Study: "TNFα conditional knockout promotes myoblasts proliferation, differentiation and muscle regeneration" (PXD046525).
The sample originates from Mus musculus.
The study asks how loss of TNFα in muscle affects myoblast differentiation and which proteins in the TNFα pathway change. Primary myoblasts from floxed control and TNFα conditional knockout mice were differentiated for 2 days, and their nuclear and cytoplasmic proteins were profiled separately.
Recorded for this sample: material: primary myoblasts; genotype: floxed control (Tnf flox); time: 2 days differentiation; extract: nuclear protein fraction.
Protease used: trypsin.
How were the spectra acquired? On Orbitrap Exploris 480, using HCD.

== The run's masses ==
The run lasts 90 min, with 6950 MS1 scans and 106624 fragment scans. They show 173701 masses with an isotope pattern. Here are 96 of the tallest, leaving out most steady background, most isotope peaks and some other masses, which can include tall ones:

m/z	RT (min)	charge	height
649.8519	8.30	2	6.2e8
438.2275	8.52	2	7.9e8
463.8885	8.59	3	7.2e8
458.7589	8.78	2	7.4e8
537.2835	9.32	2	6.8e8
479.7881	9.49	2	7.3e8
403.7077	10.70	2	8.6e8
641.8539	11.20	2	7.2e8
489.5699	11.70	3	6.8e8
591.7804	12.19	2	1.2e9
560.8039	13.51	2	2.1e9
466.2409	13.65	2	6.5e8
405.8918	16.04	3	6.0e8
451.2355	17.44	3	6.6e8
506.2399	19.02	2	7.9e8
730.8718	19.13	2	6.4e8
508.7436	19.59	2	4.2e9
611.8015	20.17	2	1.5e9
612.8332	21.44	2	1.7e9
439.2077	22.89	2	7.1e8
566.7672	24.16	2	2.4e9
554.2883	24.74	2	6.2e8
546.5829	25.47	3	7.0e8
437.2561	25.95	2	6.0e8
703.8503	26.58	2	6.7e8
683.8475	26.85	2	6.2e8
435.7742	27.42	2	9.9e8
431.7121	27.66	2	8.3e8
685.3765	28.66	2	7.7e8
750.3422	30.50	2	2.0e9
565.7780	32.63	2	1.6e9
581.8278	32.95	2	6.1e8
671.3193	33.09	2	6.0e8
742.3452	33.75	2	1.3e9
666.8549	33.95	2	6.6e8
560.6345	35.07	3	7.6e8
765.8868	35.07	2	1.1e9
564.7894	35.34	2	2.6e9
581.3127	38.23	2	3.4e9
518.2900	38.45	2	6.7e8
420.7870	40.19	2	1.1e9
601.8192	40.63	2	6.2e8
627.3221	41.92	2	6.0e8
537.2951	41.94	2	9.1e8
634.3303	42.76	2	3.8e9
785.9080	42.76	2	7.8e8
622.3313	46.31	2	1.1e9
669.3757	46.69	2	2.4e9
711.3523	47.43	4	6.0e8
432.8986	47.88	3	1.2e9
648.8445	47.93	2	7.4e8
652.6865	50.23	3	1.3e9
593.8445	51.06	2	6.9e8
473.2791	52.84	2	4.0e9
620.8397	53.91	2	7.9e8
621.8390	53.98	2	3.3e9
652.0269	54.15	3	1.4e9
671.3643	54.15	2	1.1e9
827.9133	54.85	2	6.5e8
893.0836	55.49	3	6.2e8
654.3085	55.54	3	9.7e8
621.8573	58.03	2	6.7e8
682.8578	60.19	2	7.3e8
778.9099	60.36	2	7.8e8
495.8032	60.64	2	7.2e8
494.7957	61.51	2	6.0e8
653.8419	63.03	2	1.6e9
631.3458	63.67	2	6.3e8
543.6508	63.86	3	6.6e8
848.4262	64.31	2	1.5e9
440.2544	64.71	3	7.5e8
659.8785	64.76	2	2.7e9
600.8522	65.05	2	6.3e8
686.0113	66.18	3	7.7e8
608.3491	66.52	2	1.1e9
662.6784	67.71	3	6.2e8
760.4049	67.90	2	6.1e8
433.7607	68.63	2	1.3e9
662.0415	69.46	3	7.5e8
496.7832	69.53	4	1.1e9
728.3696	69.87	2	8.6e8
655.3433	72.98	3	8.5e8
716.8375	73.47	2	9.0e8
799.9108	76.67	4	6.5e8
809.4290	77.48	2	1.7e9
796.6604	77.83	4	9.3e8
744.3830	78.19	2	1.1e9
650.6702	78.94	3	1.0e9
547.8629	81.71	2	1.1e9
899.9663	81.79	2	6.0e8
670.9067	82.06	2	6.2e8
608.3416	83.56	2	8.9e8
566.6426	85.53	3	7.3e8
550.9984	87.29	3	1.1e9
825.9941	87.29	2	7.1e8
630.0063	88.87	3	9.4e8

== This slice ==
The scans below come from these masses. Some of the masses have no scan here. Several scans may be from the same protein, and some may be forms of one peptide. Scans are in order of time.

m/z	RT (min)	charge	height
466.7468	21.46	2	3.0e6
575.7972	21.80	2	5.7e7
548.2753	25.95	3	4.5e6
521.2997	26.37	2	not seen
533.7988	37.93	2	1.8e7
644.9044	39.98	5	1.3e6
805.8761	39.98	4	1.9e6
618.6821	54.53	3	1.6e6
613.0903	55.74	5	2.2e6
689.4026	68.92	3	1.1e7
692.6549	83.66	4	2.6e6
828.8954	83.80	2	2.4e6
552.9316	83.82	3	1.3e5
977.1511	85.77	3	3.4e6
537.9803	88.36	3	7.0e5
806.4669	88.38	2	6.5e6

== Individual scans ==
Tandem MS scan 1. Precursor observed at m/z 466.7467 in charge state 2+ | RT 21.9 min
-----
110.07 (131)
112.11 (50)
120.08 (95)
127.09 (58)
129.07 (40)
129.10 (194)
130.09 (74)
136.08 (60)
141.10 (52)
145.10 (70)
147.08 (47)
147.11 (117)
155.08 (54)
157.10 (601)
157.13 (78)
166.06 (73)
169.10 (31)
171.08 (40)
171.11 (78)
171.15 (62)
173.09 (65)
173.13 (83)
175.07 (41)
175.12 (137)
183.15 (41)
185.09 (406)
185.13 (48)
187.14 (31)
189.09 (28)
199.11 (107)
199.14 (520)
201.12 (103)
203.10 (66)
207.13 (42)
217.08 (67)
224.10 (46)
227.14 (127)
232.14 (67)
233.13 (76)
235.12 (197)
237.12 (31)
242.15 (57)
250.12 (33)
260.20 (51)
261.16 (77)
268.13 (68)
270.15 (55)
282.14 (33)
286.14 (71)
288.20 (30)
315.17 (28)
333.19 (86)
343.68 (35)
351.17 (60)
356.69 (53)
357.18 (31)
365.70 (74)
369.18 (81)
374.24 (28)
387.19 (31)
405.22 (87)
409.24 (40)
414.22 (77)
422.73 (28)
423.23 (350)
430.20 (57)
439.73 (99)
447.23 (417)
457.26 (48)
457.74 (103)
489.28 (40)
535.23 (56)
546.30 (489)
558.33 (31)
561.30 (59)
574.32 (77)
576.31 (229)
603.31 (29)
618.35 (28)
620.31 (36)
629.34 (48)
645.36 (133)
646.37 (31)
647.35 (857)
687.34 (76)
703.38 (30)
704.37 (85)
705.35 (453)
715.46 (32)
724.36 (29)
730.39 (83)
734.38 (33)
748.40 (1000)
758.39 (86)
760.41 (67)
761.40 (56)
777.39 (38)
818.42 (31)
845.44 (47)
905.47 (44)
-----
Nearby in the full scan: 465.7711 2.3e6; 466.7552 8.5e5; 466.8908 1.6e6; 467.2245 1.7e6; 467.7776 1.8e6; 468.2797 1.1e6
Assignment: SPTTVNTGR
Reliability: confident, 99%
Protein: Protein transport protein Sec61 subunit alpha isoform 1 (Sec61a1, P61620)
Identified fragments: 157.10 -> a2, 171.11 -> int PT-CO, 173.13 -> int TV-CO, 175.12 -> y1, 185.09 -> b2, 199.11 -> int PT, 201.12 -> int TV, 203.10 -> int TT, 232.14 -> y2, 268.13 -> b3-H2O, 286.14 -> b3, 315.17 -> y6-H2O++, 333.19 -> y3, 365.70 -> y7-H2O++, 369.18 -> b4-H2O, 387.19 -> b4, 414.22 -> y8-H2O++, 423.23 -> y8++, 430.20 -> y4-NH3, 447.23 -> y4, 457.74 -> parent-H2O++, 546.30 -> y5, 629.34 -> y6-H2O, 647.35 -> y6, 730.39 -> y7-H2O, 748.40 -> y7, 845.44 -> y8

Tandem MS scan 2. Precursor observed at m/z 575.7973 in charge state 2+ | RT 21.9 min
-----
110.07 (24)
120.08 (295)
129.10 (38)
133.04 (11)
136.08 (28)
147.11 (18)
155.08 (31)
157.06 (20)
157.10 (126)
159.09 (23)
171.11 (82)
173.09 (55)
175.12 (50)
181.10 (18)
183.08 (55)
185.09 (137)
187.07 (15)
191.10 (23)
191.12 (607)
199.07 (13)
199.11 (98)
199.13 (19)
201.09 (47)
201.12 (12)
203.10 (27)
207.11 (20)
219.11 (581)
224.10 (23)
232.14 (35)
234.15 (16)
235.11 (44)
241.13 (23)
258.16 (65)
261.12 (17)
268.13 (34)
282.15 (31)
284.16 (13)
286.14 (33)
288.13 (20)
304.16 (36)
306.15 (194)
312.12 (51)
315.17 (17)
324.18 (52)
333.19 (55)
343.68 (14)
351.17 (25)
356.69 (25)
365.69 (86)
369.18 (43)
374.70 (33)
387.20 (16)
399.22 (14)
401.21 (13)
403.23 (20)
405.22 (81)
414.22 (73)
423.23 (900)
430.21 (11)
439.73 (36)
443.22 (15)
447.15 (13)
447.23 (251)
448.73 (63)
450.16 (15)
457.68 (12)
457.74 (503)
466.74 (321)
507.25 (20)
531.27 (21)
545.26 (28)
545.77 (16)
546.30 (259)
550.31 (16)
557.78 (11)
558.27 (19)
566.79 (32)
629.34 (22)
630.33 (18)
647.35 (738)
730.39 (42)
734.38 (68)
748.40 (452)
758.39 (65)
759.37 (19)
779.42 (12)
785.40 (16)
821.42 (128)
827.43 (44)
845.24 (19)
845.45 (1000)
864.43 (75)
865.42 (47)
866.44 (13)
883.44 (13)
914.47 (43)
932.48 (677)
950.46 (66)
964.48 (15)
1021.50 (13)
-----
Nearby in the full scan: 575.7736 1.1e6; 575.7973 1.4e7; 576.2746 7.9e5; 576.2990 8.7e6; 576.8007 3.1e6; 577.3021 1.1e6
Relative to scan 1, this peptide measures about 218.10 Da heavier. Recurring here: that scan's y2, y3, y4, y5, y6, y7, y8 and y8++.
Assignment: AFSPTTVNTGR
Reliability: confident, 99%
Protein: Protein transport protein Sec61 subunit alpha isoform 1 (Sec61a1, P61620)
Identified fragments: 120.08 -> imm. F, 157.10 -> int SP-CO, 171.11 -> int PT-CO, 175.12 -> y1, 181.10 -> int PT-H2O, 185.09 -> int SP, 191.12 -> a2, 199.11 -> int PT, 201.12 -> int TV, 203.10 -> int TT, 207.11 -> int FS-CO, 219.11 -> b2, 232.14 -> y2, 235.11 -> int FS, 268.13 -> int SPT-H2O, 286.14 -> int SPT, 288.13 -> b3-H2O, 306.15 -> b3, 315.17 -> y6-H2O++, 324.18 -> y6++, 333.19 -> y3, 365.69 -> y7-H2O++, 374.70 -> y7++, 399.22 -> int PTTV, 414.22 -> y8-H2O++, 423.23 -> y8++, 430.21 -> y4-NH3, 447.23 -> y4, 457.74 -> y9-H2O++, 466.74 -> y9++, 531.27 -> y10-H2O++, 546.30 -> y5, 629.34 -> y6-H2O, 647.35 -> y6, 730.39 -> y7-H2O, 748.40 -> y7, 827.43 -> y8-H2O, 845.45 -> y8, 914.47 -> y9-H2O, 932.48 -> y9

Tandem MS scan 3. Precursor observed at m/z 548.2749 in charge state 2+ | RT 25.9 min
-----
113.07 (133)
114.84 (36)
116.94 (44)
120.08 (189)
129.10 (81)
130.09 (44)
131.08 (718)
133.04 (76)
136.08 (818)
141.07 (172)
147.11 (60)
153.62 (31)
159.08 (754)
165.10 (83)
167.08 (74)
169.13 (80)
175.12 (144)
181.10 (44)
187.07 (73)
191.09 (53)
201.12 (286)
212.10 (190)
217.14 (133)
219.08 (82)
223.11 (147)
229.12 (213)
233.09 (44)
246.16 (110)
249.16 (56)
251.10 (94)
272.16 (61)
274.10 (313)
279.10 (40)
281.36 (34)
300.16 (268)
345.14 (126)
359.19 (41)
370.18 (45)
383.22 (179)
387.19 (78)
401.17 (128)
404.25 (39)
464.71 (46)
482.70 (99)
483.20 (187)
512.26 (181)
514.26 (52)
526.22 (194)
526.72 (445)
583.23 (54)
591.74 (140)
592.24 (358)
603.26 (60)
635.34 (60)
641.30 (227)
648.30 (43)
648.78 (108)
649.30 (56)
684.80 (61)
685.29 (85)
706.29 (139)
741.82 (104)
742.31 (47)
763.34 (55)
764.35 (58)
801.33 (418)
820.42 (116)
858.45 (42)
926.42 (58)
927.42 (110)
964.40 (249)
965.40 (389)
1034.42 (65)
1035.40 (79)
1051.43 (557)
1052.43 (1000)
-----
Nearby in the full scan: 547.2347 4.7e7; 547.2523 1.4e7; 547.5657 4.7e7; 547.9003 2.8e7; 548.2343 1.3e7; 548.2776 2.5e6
Assignment: none found
Seems to contain ions of: ASADLMSYC[Carbamidomethyl]EEHAR (3+), giving 159.08 -> b2, 175.12 -> y1, 246.16 -> y2, 345.14 -> b4, 383.22 -> y3, 512.26 -> y4, 641.30 -> y5, 801.33 -> y6, 964.40 -> y7, 1051.43 -> y8

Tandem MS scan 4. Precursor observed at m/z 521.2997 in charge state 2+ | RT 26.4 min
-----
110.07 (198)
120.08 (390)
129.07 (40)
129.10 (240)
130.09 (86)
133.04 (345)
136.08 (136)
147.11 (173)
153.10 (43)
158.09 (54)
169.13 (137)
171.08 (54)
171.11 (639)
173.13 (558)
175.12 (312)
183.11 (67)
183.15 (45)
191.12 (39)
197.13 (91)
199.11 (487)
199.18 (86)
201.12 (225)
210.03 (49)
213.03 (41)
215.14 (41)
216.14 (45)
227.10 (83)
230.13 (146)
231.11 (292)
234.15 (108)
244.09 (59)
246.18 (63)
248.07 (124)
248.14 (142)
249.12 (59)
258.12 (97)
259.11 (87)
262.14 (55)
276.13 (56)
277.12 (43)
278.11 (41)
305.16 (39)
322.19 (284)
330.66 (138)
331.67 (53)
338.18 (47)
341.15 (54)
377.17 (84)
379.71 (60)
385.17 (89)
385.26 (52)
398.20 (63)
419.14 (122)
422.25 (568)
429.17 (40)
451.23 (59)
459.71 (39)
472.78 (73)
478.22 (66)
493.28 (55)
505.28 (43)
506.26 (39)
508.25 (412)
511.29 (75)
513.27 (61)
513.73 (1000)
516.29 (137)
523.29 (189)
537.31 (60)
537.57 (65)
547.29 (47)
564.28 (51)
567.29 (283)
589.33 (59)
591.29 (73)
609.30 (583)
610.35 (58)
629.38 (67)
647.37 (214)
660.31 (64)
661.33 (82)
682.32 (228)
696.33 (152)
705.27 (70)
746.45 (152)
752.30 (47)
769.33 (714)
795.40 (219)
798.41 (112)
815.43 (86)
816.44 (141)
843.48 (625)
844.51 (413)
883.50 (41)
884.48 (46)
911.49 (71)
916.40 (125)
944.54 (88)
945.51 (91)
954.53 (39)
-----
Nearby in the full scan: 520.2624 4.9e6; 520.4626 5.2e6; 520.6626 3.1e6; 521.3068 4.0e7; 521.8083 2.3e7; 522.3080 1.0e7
Assignment: PTPVNSLVSK
Reliability: confident, 99%
Protein: E3 UFM1-protein ligase 1 (Ufl1, Q8CCJ3)
Identified fragments: 129.10 -> y1-H2O, 130.09 -> y1-NH3, 147.11 -> y1, 171.11 -> a2, 199.11 -> b2, 216.14 -> y2-H2O, 234.15 -> y2, 398.20 -> int PVNS, 422.25 -> y8++, 472.78 -> y9++, 511.29 -> int PVNSL, 610.35 -> int PVNSLV, 647.37 -> y6, 746.45 -> y7, 944.54 -> y9

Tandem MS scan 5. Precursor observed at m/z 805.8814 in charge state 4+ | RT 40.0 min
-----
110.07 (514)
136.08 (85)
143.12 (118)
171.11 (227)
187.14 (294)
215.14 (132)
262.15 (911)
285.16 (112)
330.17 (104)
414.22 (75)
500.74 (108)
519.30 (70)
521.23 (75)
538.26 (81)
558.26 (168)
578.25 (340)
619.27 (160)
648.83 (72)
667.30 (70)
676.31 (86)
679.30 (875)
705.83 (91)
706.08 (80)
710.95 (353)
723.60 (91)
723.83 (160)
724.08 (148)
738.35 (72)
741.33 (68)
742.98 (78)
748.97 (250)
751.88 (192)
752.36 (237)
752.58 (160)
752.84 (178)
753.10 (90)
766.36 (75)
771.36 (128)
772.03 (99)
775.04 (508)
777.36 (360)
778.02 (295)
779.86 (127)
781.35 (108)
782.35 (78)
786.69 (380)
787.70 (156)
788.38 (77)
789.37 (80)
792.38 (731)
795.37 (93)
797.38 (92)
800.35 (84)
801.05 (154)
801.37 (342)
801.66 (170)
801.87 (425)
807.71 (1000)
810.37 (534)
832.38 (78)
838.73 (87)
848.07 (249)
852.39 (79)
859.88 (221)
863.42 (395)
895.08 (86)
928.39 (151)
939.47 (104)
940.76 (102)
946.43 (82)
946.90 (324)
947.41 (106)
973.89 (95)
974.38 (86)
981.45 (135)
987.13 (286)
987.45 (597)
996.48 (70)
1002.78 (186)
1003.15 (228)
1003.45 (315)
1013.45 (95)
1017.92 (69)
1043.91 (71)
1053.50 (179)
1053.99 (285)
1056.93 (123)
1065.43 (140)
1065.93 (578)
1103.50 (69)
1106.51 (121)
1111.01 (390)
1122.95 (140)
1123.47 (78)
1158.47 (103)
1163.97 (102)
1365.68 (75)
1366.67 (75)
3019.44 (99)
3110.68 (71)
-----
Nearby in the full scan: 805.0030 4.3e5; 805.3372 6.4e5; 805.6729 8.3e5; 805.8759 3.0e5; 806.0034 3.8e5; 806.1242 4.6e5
Assignment: TLDAHEDKVWGLHC[Carbamidomethyl]SQLDDHAITGGSDSR
Reliability: fairly confident, 90%
Protein: Transducin beta-like protein 3 (Tbl3, Q8C4J7)
Identified fragments: 110.07 -> imm. H, 143.12 -> int GL-CO, 171.11 -> int GL, 187.14 -> a2, 215.14 -> b2, 262.15 -> y2, 330.17 -> b3, 500.74 -> y10++, 521.23 -> y5, 538.26 -> b5, 558.26 -> y11++, 578.25 -> y6, 619.27 -> y17+++, 667.30 -> b6, 679.30 -> y7, 751.88 -> b13++, 779.86 -> y15++, 782.35 -> b7, 786.69 -> b20+++, 792.38 -> y8, 801.37 -> parent-H2O++++, 810.37 -> b21+++, 848.07 -> b22+++, 859.88 -> y16++, 863.42 -> y9, 895.08 -> y24+++, 928.39 -> y17++, 940.76 -> y25+++, 987.13 -> b27+++, 987.45 -> b17-NH3++, 1002.78 -> y27+++, 1013.45 -> y19++, 1053.50 -> b18++, 1106.51 -> y20++, 1111.01 -> b19++, 1365.68 -> b12, 1366.67 -> b12 iso1

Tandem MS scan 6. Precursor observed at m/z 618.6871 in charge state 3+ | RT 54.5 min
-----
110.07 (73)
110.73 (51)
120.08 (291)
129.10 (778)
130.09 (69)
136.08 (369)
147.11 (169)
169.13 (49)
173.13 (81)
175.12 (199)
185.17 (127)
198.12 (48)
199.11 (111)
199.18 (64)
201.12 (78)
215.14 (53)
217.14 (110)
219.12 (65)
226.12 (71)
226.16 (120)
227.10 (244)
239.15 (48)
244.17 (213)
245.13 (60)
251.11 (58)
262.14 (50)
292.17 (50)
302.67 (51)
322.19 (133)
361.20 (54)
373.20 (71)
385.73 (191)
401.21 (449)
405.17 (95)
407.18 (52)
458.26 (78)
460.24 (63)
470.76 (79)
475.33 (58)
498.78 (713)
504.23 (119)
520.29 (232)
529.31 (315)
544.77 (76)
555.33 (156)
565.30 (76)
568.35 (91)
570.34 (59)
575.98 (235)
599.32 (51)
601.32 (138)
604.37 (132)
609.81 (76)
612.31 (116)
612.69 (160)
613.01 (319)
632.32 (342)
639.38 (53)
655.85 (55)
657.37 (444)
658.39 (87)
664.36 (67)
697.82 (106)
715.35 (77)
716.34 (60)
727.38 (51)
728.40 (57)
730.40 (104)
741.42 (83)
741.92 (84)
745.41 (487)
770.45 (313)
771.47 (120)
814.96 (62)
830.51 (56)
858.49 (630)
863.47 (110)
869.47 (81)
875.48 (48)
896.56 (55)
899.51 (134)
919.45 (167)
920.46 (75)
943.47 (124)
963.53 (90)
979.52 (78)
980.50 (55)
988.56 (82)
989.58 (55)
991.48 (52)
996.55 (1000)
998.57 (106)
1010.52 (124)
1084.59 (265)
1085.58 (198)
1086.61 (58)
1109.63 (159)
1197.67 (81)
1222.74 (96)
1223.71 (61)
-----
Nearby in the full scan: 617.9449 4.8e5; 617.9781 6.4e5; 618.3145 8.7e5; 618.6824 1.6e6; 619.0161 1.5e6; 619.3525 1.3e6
Assignment: KPFC[Carbamidomethyl]VILPEIQKPER
Reliability: fairly confident, 90%
Protein: Protein transport protein Sec61 subunit alpha isoform 1 (Sec61a1, P61620)
Identified fragments: 120.08 -> imm. F, 175.12 -> y1, 199.11 -> int PE-CO, 217.14 -> int PF-CO, 226.16 -> b2, 227.10 -> int PE, 245.13 -> int PF, 373.20 -> b6++, 385.73 -> y6++, 401.21 -> y3, 498.78 -> y8++, 529.31 -> y4, 555.33 -> y9++, 575.98 -> y14+++, 613.01 -> parent-NH3+++, 632.32 -> b5, 657.37 -> y5, 741.42 -> y12++, 741.92 -> y12++ iso1, 745.41 -> b6, 770.45 -> y6, 814.96 -> y13++, 858.49 -> b7, 863.47 -> y14++, 979.52 -> y8-NH3, 996.55 -> y8, 1084.59 -> b9, 1109.63 -> y9, 1197.67 -> b10

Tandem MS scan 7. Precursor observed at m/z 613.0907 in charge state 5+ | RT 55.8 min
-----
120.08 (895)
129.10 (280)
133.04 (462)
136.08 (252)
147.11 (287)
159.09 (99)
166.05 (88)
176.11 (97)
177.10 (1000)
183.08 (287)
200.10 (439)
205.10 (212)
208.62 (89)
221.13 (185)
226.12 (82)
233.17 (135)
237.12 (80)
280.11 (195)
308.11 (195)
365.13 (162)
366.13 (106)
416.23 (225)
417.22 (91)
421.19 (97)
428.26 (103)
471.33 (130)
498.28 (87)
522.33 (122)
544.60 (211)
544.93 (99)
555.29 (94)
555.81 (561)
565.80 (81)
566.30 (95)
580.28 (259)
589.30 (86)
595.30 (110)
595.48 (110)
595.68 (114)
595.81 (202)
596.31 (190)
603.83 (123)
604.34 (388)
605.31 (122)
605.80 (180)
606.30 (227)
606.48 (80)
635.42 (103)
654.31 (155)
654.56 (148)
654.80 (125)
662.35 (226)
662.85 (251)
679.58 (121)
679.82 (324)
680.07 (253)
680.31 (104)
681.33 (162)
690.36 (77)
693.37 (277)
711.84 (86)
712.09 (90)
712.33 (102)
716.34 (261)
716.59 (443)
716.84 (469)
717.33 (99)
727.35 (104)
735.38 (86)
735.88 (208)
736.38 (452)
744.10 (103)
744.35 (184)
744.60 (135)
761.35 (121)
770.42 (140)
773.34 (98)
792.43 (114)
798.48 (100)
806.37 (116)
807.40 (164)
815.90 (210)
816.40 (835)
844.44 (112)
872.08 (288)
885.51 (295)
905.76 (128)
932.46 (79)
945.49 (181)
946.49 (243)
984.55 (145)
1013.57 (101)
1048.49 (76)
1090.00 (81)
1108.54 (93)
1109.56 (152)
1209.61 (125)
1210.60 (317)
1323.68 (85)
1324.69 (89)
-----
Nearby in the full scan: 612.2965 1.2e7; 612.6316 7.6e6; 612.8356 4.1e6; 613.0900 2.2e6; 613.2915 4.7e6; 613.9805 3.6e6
Assignment: AQFTAQVHHFMELC[Carbamidomethyl]WDKC[Carbamidomethyl]VEKPGSR
Reliability: fairly confident, 90%
Protein: Mitochondrial import inner membrane translocase subunit Tim8 B (Timm8b, P62077)
Identified fragments: 120.08 -> imm. F, 133.04 -> imm. C(cam), 159.09 -> imm. W, 183.08 -> b2-NH3, 200.10 -> b2, 208.62 -> y4++, 416.23 -> y4, 681.33 -> y11++, 761.35 -> y12++, 872.08 -> y21+++, 905.76 -> y22+++, 932.46 -> y8, 1090.00 -> y17++
Another precursor seems to contribute: GFC[Carbamidomethyl]FITYTDEEPVKK (3+), giving 147.11 -> y1, 205.10 -> b2, 365.13 -> b3, 471.33 -> y4, 844.44 -> y7, 945.49 -> y8, 1209.61 -> y10

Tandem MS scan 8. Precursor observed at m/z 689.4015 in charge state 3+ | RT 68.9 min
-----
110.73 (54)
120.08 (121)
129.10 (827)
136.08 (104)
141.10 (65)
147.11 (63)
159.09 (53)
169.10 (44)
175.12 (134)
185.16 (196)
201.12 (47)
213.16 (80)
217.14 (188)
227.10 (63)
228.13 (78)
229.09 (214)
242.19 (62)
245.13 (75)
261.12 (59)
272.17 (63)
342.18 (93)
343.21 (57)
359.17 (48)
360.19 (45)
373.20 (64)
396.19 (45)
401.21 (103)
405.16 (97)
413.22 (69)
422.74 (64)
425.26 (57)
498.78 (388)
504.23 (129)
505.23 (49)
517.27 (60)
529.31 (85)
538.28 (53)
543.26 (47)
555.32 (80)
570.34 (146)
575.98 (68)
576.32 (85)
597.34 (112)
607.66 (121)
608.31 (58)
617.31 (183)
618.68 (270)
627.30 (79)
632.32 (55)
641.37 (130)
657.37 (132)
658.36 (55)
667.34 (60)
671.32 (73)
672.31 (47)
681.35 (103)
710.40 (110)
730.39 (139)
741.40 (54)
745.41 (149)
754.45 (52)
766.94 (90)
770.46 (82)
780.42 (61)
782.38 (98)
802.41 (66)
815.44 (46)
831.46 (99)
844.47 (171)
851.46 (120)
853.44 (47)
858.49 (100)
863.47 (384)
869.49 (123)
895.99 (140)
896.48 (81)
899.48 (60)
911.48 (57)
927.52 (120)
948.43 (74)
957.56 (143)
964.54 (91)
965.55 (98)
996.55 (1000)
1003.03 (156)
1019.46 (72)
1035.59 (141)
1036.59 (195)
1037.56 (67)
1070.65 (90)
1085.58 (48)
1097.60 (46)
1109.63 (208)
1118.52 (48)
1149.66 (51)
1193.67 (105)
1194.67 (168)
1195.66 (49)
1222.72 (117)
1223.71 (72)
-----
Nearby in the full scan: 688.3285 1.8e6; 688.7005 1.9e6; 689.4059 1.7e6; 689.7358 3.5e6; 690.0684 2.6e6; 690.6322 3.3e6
Compared with scan 6, the neutral mass is about 212.14 Da heavier. Recurring here: scan 6's y5, y6, y8, y8++, y9, y9++, y14++ and y14+++. Shifted by that mass: that scan's b5 to 844.47 (b7 here), b6 to 957.56 (b8 here), b7 to 1070.65 (b9 here).
Assignment: VIKPFC[Carbamidomethyl]VILPEIQKPER
Reliability: confident, 99%
Protein: Protein transport protein Sec61 subunit alpha isoform 1 (Sec61a1, P61620)
Identified fragments: 120.08 -> imm. F, 175.12 -> y1, 185.16 -> a2, 213.16 -> b2, 401.21 -> y3, 405.16 -> int PFC[Carbamidomethyl], 422.74 -> b7++, 498.78 -> y8++, 504.23 -> int PFC[Carbamidomethyl]V, 529.31 -> y4, 555.32 -> y9++, 575.98 -> y14+++, 617.31 -> int PFC[Carbamidomethyl]VI, 618.68 -> y15+++, 657.37 -> y5, 730.39 -> int PFC[Carbamidomethyl]VIL, 745.41 -> b6, 770.46 -> y6, 844.47 -> b7, 863.47 -> y14++, 927.52 -> y15++, 957.56 -> b8, 996.55 -> y8, 1070.65 -> b9, 1109.63 -> y9, 1222.72 -> y10

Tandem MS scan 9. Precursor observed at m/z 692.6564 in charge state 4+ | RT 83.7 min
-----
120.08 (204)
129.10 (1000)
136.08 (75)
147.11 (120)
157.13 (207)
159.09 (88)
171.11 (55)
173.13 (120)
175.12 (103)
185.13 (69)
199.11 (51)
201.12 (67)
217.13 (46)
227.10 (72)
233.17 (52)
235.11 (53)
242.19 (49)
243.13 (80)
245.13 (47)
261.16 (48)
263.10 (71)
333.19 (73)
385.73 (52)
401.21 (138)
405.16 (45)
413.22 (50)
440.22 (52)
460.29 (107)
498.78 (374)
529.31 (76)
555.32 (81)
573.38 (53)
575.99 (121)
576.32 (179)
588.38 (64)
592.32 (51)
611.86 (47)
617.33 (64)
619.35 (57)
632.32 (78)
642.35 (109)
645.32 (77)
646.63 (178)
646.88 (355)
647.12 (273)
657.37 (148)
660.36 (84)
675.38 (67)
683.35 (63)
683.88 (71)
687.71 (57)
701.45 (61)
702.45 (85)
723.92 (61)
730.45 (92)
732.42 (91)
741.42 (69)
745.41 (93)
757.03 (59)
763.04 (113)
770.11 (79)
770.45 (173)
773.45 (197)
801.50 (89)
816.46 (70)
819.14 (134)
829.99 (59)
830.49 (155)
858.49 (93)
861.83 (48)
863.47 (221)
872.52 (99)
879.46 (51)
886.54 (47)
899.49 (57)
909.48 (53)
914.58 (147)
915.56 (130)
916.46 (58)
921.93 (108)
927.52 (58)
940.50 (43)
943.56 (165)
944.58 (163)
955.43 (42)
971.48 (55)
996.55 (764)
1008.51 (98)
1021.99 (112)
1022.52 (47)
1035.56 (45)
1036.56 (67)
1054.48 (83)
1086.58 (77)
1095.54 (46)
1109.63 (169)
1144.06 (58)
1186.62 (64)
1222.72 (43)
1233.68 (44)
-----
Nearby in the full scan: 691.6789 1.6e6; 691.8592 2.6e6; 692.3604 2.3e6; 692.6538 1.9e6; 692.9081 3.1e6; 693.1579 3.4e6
Compared with scan 8, this peptide measures about 701.41 Da heavier. Shared peaks include that scan's y8, y8++, y9, y9++, y10, y14++, y14+++ and y15++. Moved by the same mass, divided by the ion's charge: that scan's b2 to 914.58 (b8 here), b7++ to 773.45 (b13++ here).
Assignment: AIKFLEVIKPFC[Carbamidomethyl]VILPEIQKPER
Reliability: confident, 99%
Protein: Protein transport protein Sec61 subunit alpha isoform 1 (Sec61a1, P61620)
Identified fragments: 120.08 -> imm. F, 157.13 -> a2, 175.12 -> y1, 185.13 -> b2, 385.73 -> y6++, 401.21 -> y3, 405.16 -> int PFC[Carbamidomethyl], 460.29 -> b4, 498.78 -> y8++, 529.31 -> y4, 555.32 -> y9++, 573.38 -> b5, 575.99 -> y14+++, 576.32 -> y14+++ iso1, 611.86 -> y10++, 646.63 -> y21++++, 646.88 -> y21++++ iso1, 647.12 -> y21++++ iso2, 657.37 -> y5, 723.92 -> b12++, 732.42 -> y18+++, 741.42 -> y12++, 770.11 -> y19+++, 770.45 -> y6, 773.45 -> b13++, 801.50 -> b7, 819.14 -> y20+++, 829.99 -> b14++, 861.83 -> y21+++, 863.47 -> y14++, 886.54 -> b15++, 899.49 -> y7, 914.58 -> b8, 927.52 -> y15++, 996.55 -> y8, 1109.63 -> y9, 1222.72 -> y10

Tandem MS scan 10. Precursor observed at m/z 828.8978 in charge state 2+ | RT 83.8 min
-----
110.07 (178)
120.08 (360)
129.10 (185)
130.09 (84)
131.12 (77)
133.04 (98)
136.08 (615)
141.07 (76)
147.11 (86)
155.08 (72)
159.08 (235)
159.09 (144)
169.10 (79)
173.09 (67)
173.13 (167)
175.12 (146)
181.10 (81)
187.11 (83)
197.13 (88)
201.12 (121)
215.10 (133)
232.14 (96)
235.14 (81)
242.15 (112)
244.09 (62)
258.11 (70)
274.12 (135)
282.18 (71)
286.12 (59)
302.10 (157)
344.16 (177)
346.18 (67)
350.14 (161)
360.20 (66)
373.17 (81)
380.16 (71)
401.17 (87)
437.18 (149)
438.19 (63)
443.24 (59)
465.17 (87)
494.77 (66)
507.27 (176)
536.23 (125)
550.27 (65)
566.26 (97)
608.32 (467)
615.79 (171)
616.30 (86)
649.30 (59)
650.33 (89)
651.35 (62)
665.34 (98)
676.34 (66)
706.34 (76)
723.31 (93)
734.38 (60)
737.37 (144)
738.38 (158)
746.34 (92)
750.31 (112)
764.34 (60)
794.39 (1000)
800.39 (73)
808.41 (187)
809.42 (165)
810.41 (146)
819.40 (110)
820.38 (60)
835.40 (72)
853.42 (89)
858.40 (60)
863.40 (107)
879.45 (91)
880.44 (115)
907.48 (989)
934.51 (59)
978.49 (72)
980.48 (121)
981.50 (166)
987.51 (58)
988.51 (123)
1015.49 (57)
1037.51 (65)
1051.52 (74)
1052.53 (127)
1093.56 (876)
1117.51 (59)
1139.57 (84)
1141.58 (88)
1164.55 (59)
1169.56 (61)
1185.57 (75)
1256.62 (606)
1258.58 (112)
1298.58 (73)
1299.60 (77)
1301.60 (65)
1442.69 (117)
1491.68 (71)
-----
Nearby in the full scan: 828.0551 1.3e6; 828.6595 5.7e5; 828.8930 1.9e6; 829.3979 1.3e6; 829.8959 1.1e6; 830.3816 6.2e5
Assignment: VDN[Deamidated]AYWLWTFQGR
Reliability: confident, 98%
Protein: Eukaryotic translation initiation factor 3 subunit B (Eif3b, Q8JZQ9)
Identified fragments: 120.08 -> imm. F, 136.08 -> imm. Y, 159.09 -> imm. W, 175.12 -> y1, 187.11 -> a2, 215.10 -> b2, 232.14 -> y2, 302.10 -> int DN[Deamidated]A, 360.20 -> y3, 373.17 -> a4, 401.17 -> b4, 507.27 -> y4, 608.32 -> y5, 750.31 -> b6, 794.39 -> y6, 820.38 -> parent-NH3++, 835.40 -> a7, 863.40 -> b7, 907.48 -> y7, 1093.56 -> y8, 1256.62 -> y9, 1442.69 -> y11

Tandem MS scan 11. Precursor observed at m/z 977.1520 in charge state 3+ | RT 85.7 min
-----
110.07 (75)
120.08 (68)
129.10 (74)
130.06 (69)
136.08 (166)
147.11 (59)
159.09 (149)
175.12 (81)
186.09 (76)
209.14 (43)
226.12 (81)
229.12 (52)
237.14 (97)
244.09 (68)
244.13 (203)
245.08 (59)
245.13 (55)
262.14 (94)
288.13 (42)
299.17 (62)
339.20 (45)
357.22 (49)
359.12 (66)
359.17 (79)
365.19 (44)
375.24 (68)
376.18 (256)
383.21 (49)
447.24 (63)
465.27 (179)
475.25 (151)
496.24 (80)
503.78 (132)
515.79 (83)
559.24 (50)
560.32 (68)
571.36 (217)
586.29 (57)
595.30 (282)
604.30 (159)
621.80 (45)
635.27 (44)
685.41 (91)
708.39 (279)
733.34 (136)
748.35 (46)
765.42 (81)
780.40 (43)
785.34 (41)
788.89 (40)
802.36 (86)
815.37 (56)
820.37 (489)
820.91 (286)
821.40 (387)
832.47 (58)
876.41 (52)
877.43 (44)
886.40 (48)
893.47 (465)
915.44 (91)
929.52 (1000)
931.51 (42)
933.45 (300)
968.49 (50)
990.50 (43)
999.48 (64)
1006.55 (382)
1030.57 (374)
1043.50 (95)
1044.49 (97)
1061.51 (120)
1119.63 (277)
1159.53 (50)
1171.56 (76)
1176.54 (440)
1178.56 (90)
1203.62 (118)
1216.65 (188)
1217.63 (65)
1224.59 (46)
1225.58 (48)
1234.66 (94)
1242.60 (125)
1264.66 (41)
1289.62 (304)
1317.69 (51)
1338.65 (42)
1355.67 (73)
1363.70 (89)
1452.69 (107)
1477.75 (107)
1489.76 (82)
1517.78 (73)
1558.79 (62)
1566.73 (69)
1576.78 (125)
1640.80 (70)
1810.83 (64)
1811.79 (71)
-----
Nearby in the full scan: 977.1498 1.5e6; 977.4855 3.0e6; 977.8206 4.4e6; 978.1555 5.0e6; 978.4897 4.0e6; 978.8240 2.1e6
Assignment: HVQMVLGQLIDENYLDQLSEEVNDK
Reliability: confident, 99%
Protein: E3 UFM1-protein ligase 1 (Ufl1, Q8CCJ3)
Identified fragments: 110.07 -> imm. H, 129.10 -> y1-H2O, 136.08 -> imm. Y, 147.11 -> y1, 186.09 -> int GQ, 209.14 -> a2, 229.12 -> int ID, 237.14 -> b2, 244.09 -> int EN, 244.13 -> y2-H2O, 245.08 -> int DE, 262.14 -> y2, 299.17 -> int LGQ, 359.12 -> int DEN, 365.19 -> b3, 376.18 -> y3, 383.21 -> b7++, 447.24 -> b8++, 475.25 -> y4, 496.24 -> b4, 503.78 -> b9++, 560.32 -> b10++, 586.29 -> y5-H2O, 595.30 -> b5, 604.30 -> y5, 708.39 -> b6, 733.34 -> y6, 765.42 -> b7, 802.36 -> y7-H2O, 820.37 -> y7, 820.91 -> b14++, 893.47 -> b8, 915.44 -> y8-H2O, 933.45 -> y8, 1006.55 -> b9, 1043.50 -> y9-H2O, 1044.49 -> y9-NH3, 1061.51 -> y9, 1119.63 -> b10, 1176.54 -> y10, 1216.65 -> b11-H2O, 1217.63 -> b11-NH3, 1234.66 -> b11, 1289.62 -> y11, 1338.65 -> y23-NH3++, 1363.70 -> b12, 1452.69 -> y12, 1477.75 -> b13, 1566.73 -> y13, 1640.80 -> b14

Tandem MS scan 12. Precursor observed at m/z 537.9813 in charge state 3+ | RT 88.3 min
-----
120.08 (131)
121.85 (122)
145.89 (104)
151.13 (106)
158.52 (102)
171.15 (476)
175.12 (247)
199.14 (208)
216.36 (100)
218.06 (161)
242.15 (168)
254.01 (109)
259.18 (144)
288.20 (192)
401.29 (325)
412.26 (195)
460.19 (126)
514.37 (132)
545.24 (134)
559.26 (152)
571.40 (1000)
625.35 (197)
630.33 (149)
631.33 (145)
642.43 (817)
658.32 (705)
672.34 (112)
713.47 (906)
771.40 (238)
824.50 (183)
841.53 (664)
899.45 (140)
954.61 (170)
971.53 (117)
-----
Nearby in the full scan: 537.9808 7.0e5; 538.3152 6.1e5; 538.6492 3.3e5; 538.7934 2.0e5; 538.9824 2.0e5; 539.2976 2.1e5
Assignment: VVGC[Carbamidomethyl]ELIQAAGILLR
Reliability: confident, 99%
Protein: Cyclin-L2 (Ccnl2, Q9JJA7)
Identified fragments: 171.15 -> a2, 175.12 -> y1, 199.14 -> b2, 218.06 -> int GC[Carbamidomethyl], 242.15 -> int IQ, 288.20 -> y2, 401.29 -> y3, 514.37 -> y4, 545.24 -> b5, 571.40 -> y5, 642.43 -> y6, 658.32 -> b6, 713.47 -> y7, 771.40 -> b7, 824.50 -> y8-NH3, 841.53 -> y8, 954.61 -> y9

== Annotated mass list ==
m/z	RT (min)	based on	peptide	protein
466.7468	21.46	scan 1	SPTTVNTGR	Sec61a1
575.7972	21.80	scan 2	AFSPTTVNTGR	Sec61a1
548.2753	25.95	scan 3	unassigned	-
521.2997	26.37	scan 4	PTPVNSLVSK	Ufl1
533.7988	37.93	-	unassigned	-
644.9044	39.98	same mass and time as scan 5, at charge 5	TLDAHEDKVWGLHC[Carbamidomethyl]SQLDDHAITGGSDSR	Tbl3
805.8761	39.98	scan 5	TLDAHEDKVWGLHC[Carbamidomethyl]SQLDDHAITGGSDSR	Tbl3
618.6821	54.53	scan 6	KPFC[Carbamidomethyl]VILPEIQKPER	Sec61a1
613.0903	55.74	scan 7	AQFTAQVHHFMELC[Carbamidomethyl]WDKC[Carbamidomethyl]VEKPGSR	Timm8b
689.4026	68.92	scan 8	VIKPFC[Carbamidomethyl]VILPEIQKPER	Sec61a1
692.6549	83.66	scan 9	AIKFLEVIKPFC[Carbamidomethyl]VILPEIQKPER	Sec61a1
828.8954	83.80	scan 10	VDN[Deamidated]AYWLWTFQGR	Eif3b
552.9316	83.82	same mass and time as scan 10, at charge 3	VDN[Deamidated]AYWLWTFQGR	Eif3b
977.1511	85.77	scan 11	HVQMVLGQLIDENYLDQLSEEVNDK	Ufl1
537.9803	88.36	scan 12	VVGC[Carbamidomethyl]ELIQAAGILLR	Ccnl2
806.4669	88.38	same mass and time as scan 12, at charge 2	VVGC[Carbamidomethyl]ELIQAAGILLR	Ccnl2

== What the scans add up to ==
- Scans 1, 2, 6, 8 and 9: 5 peptides of Protein transport protein Sec61 subunit alpha isoform 1 (Sec61a1, P61620). These scans cover residues 2-24 and 195-205 of its 476 residues.
- Scans 4 and 11: 2 peptides of E3 UFM1-protein ligase 1 (Ufl1, Q8CCJ3). These scans cover residues 106-130 and 200-209 of its 793 residues.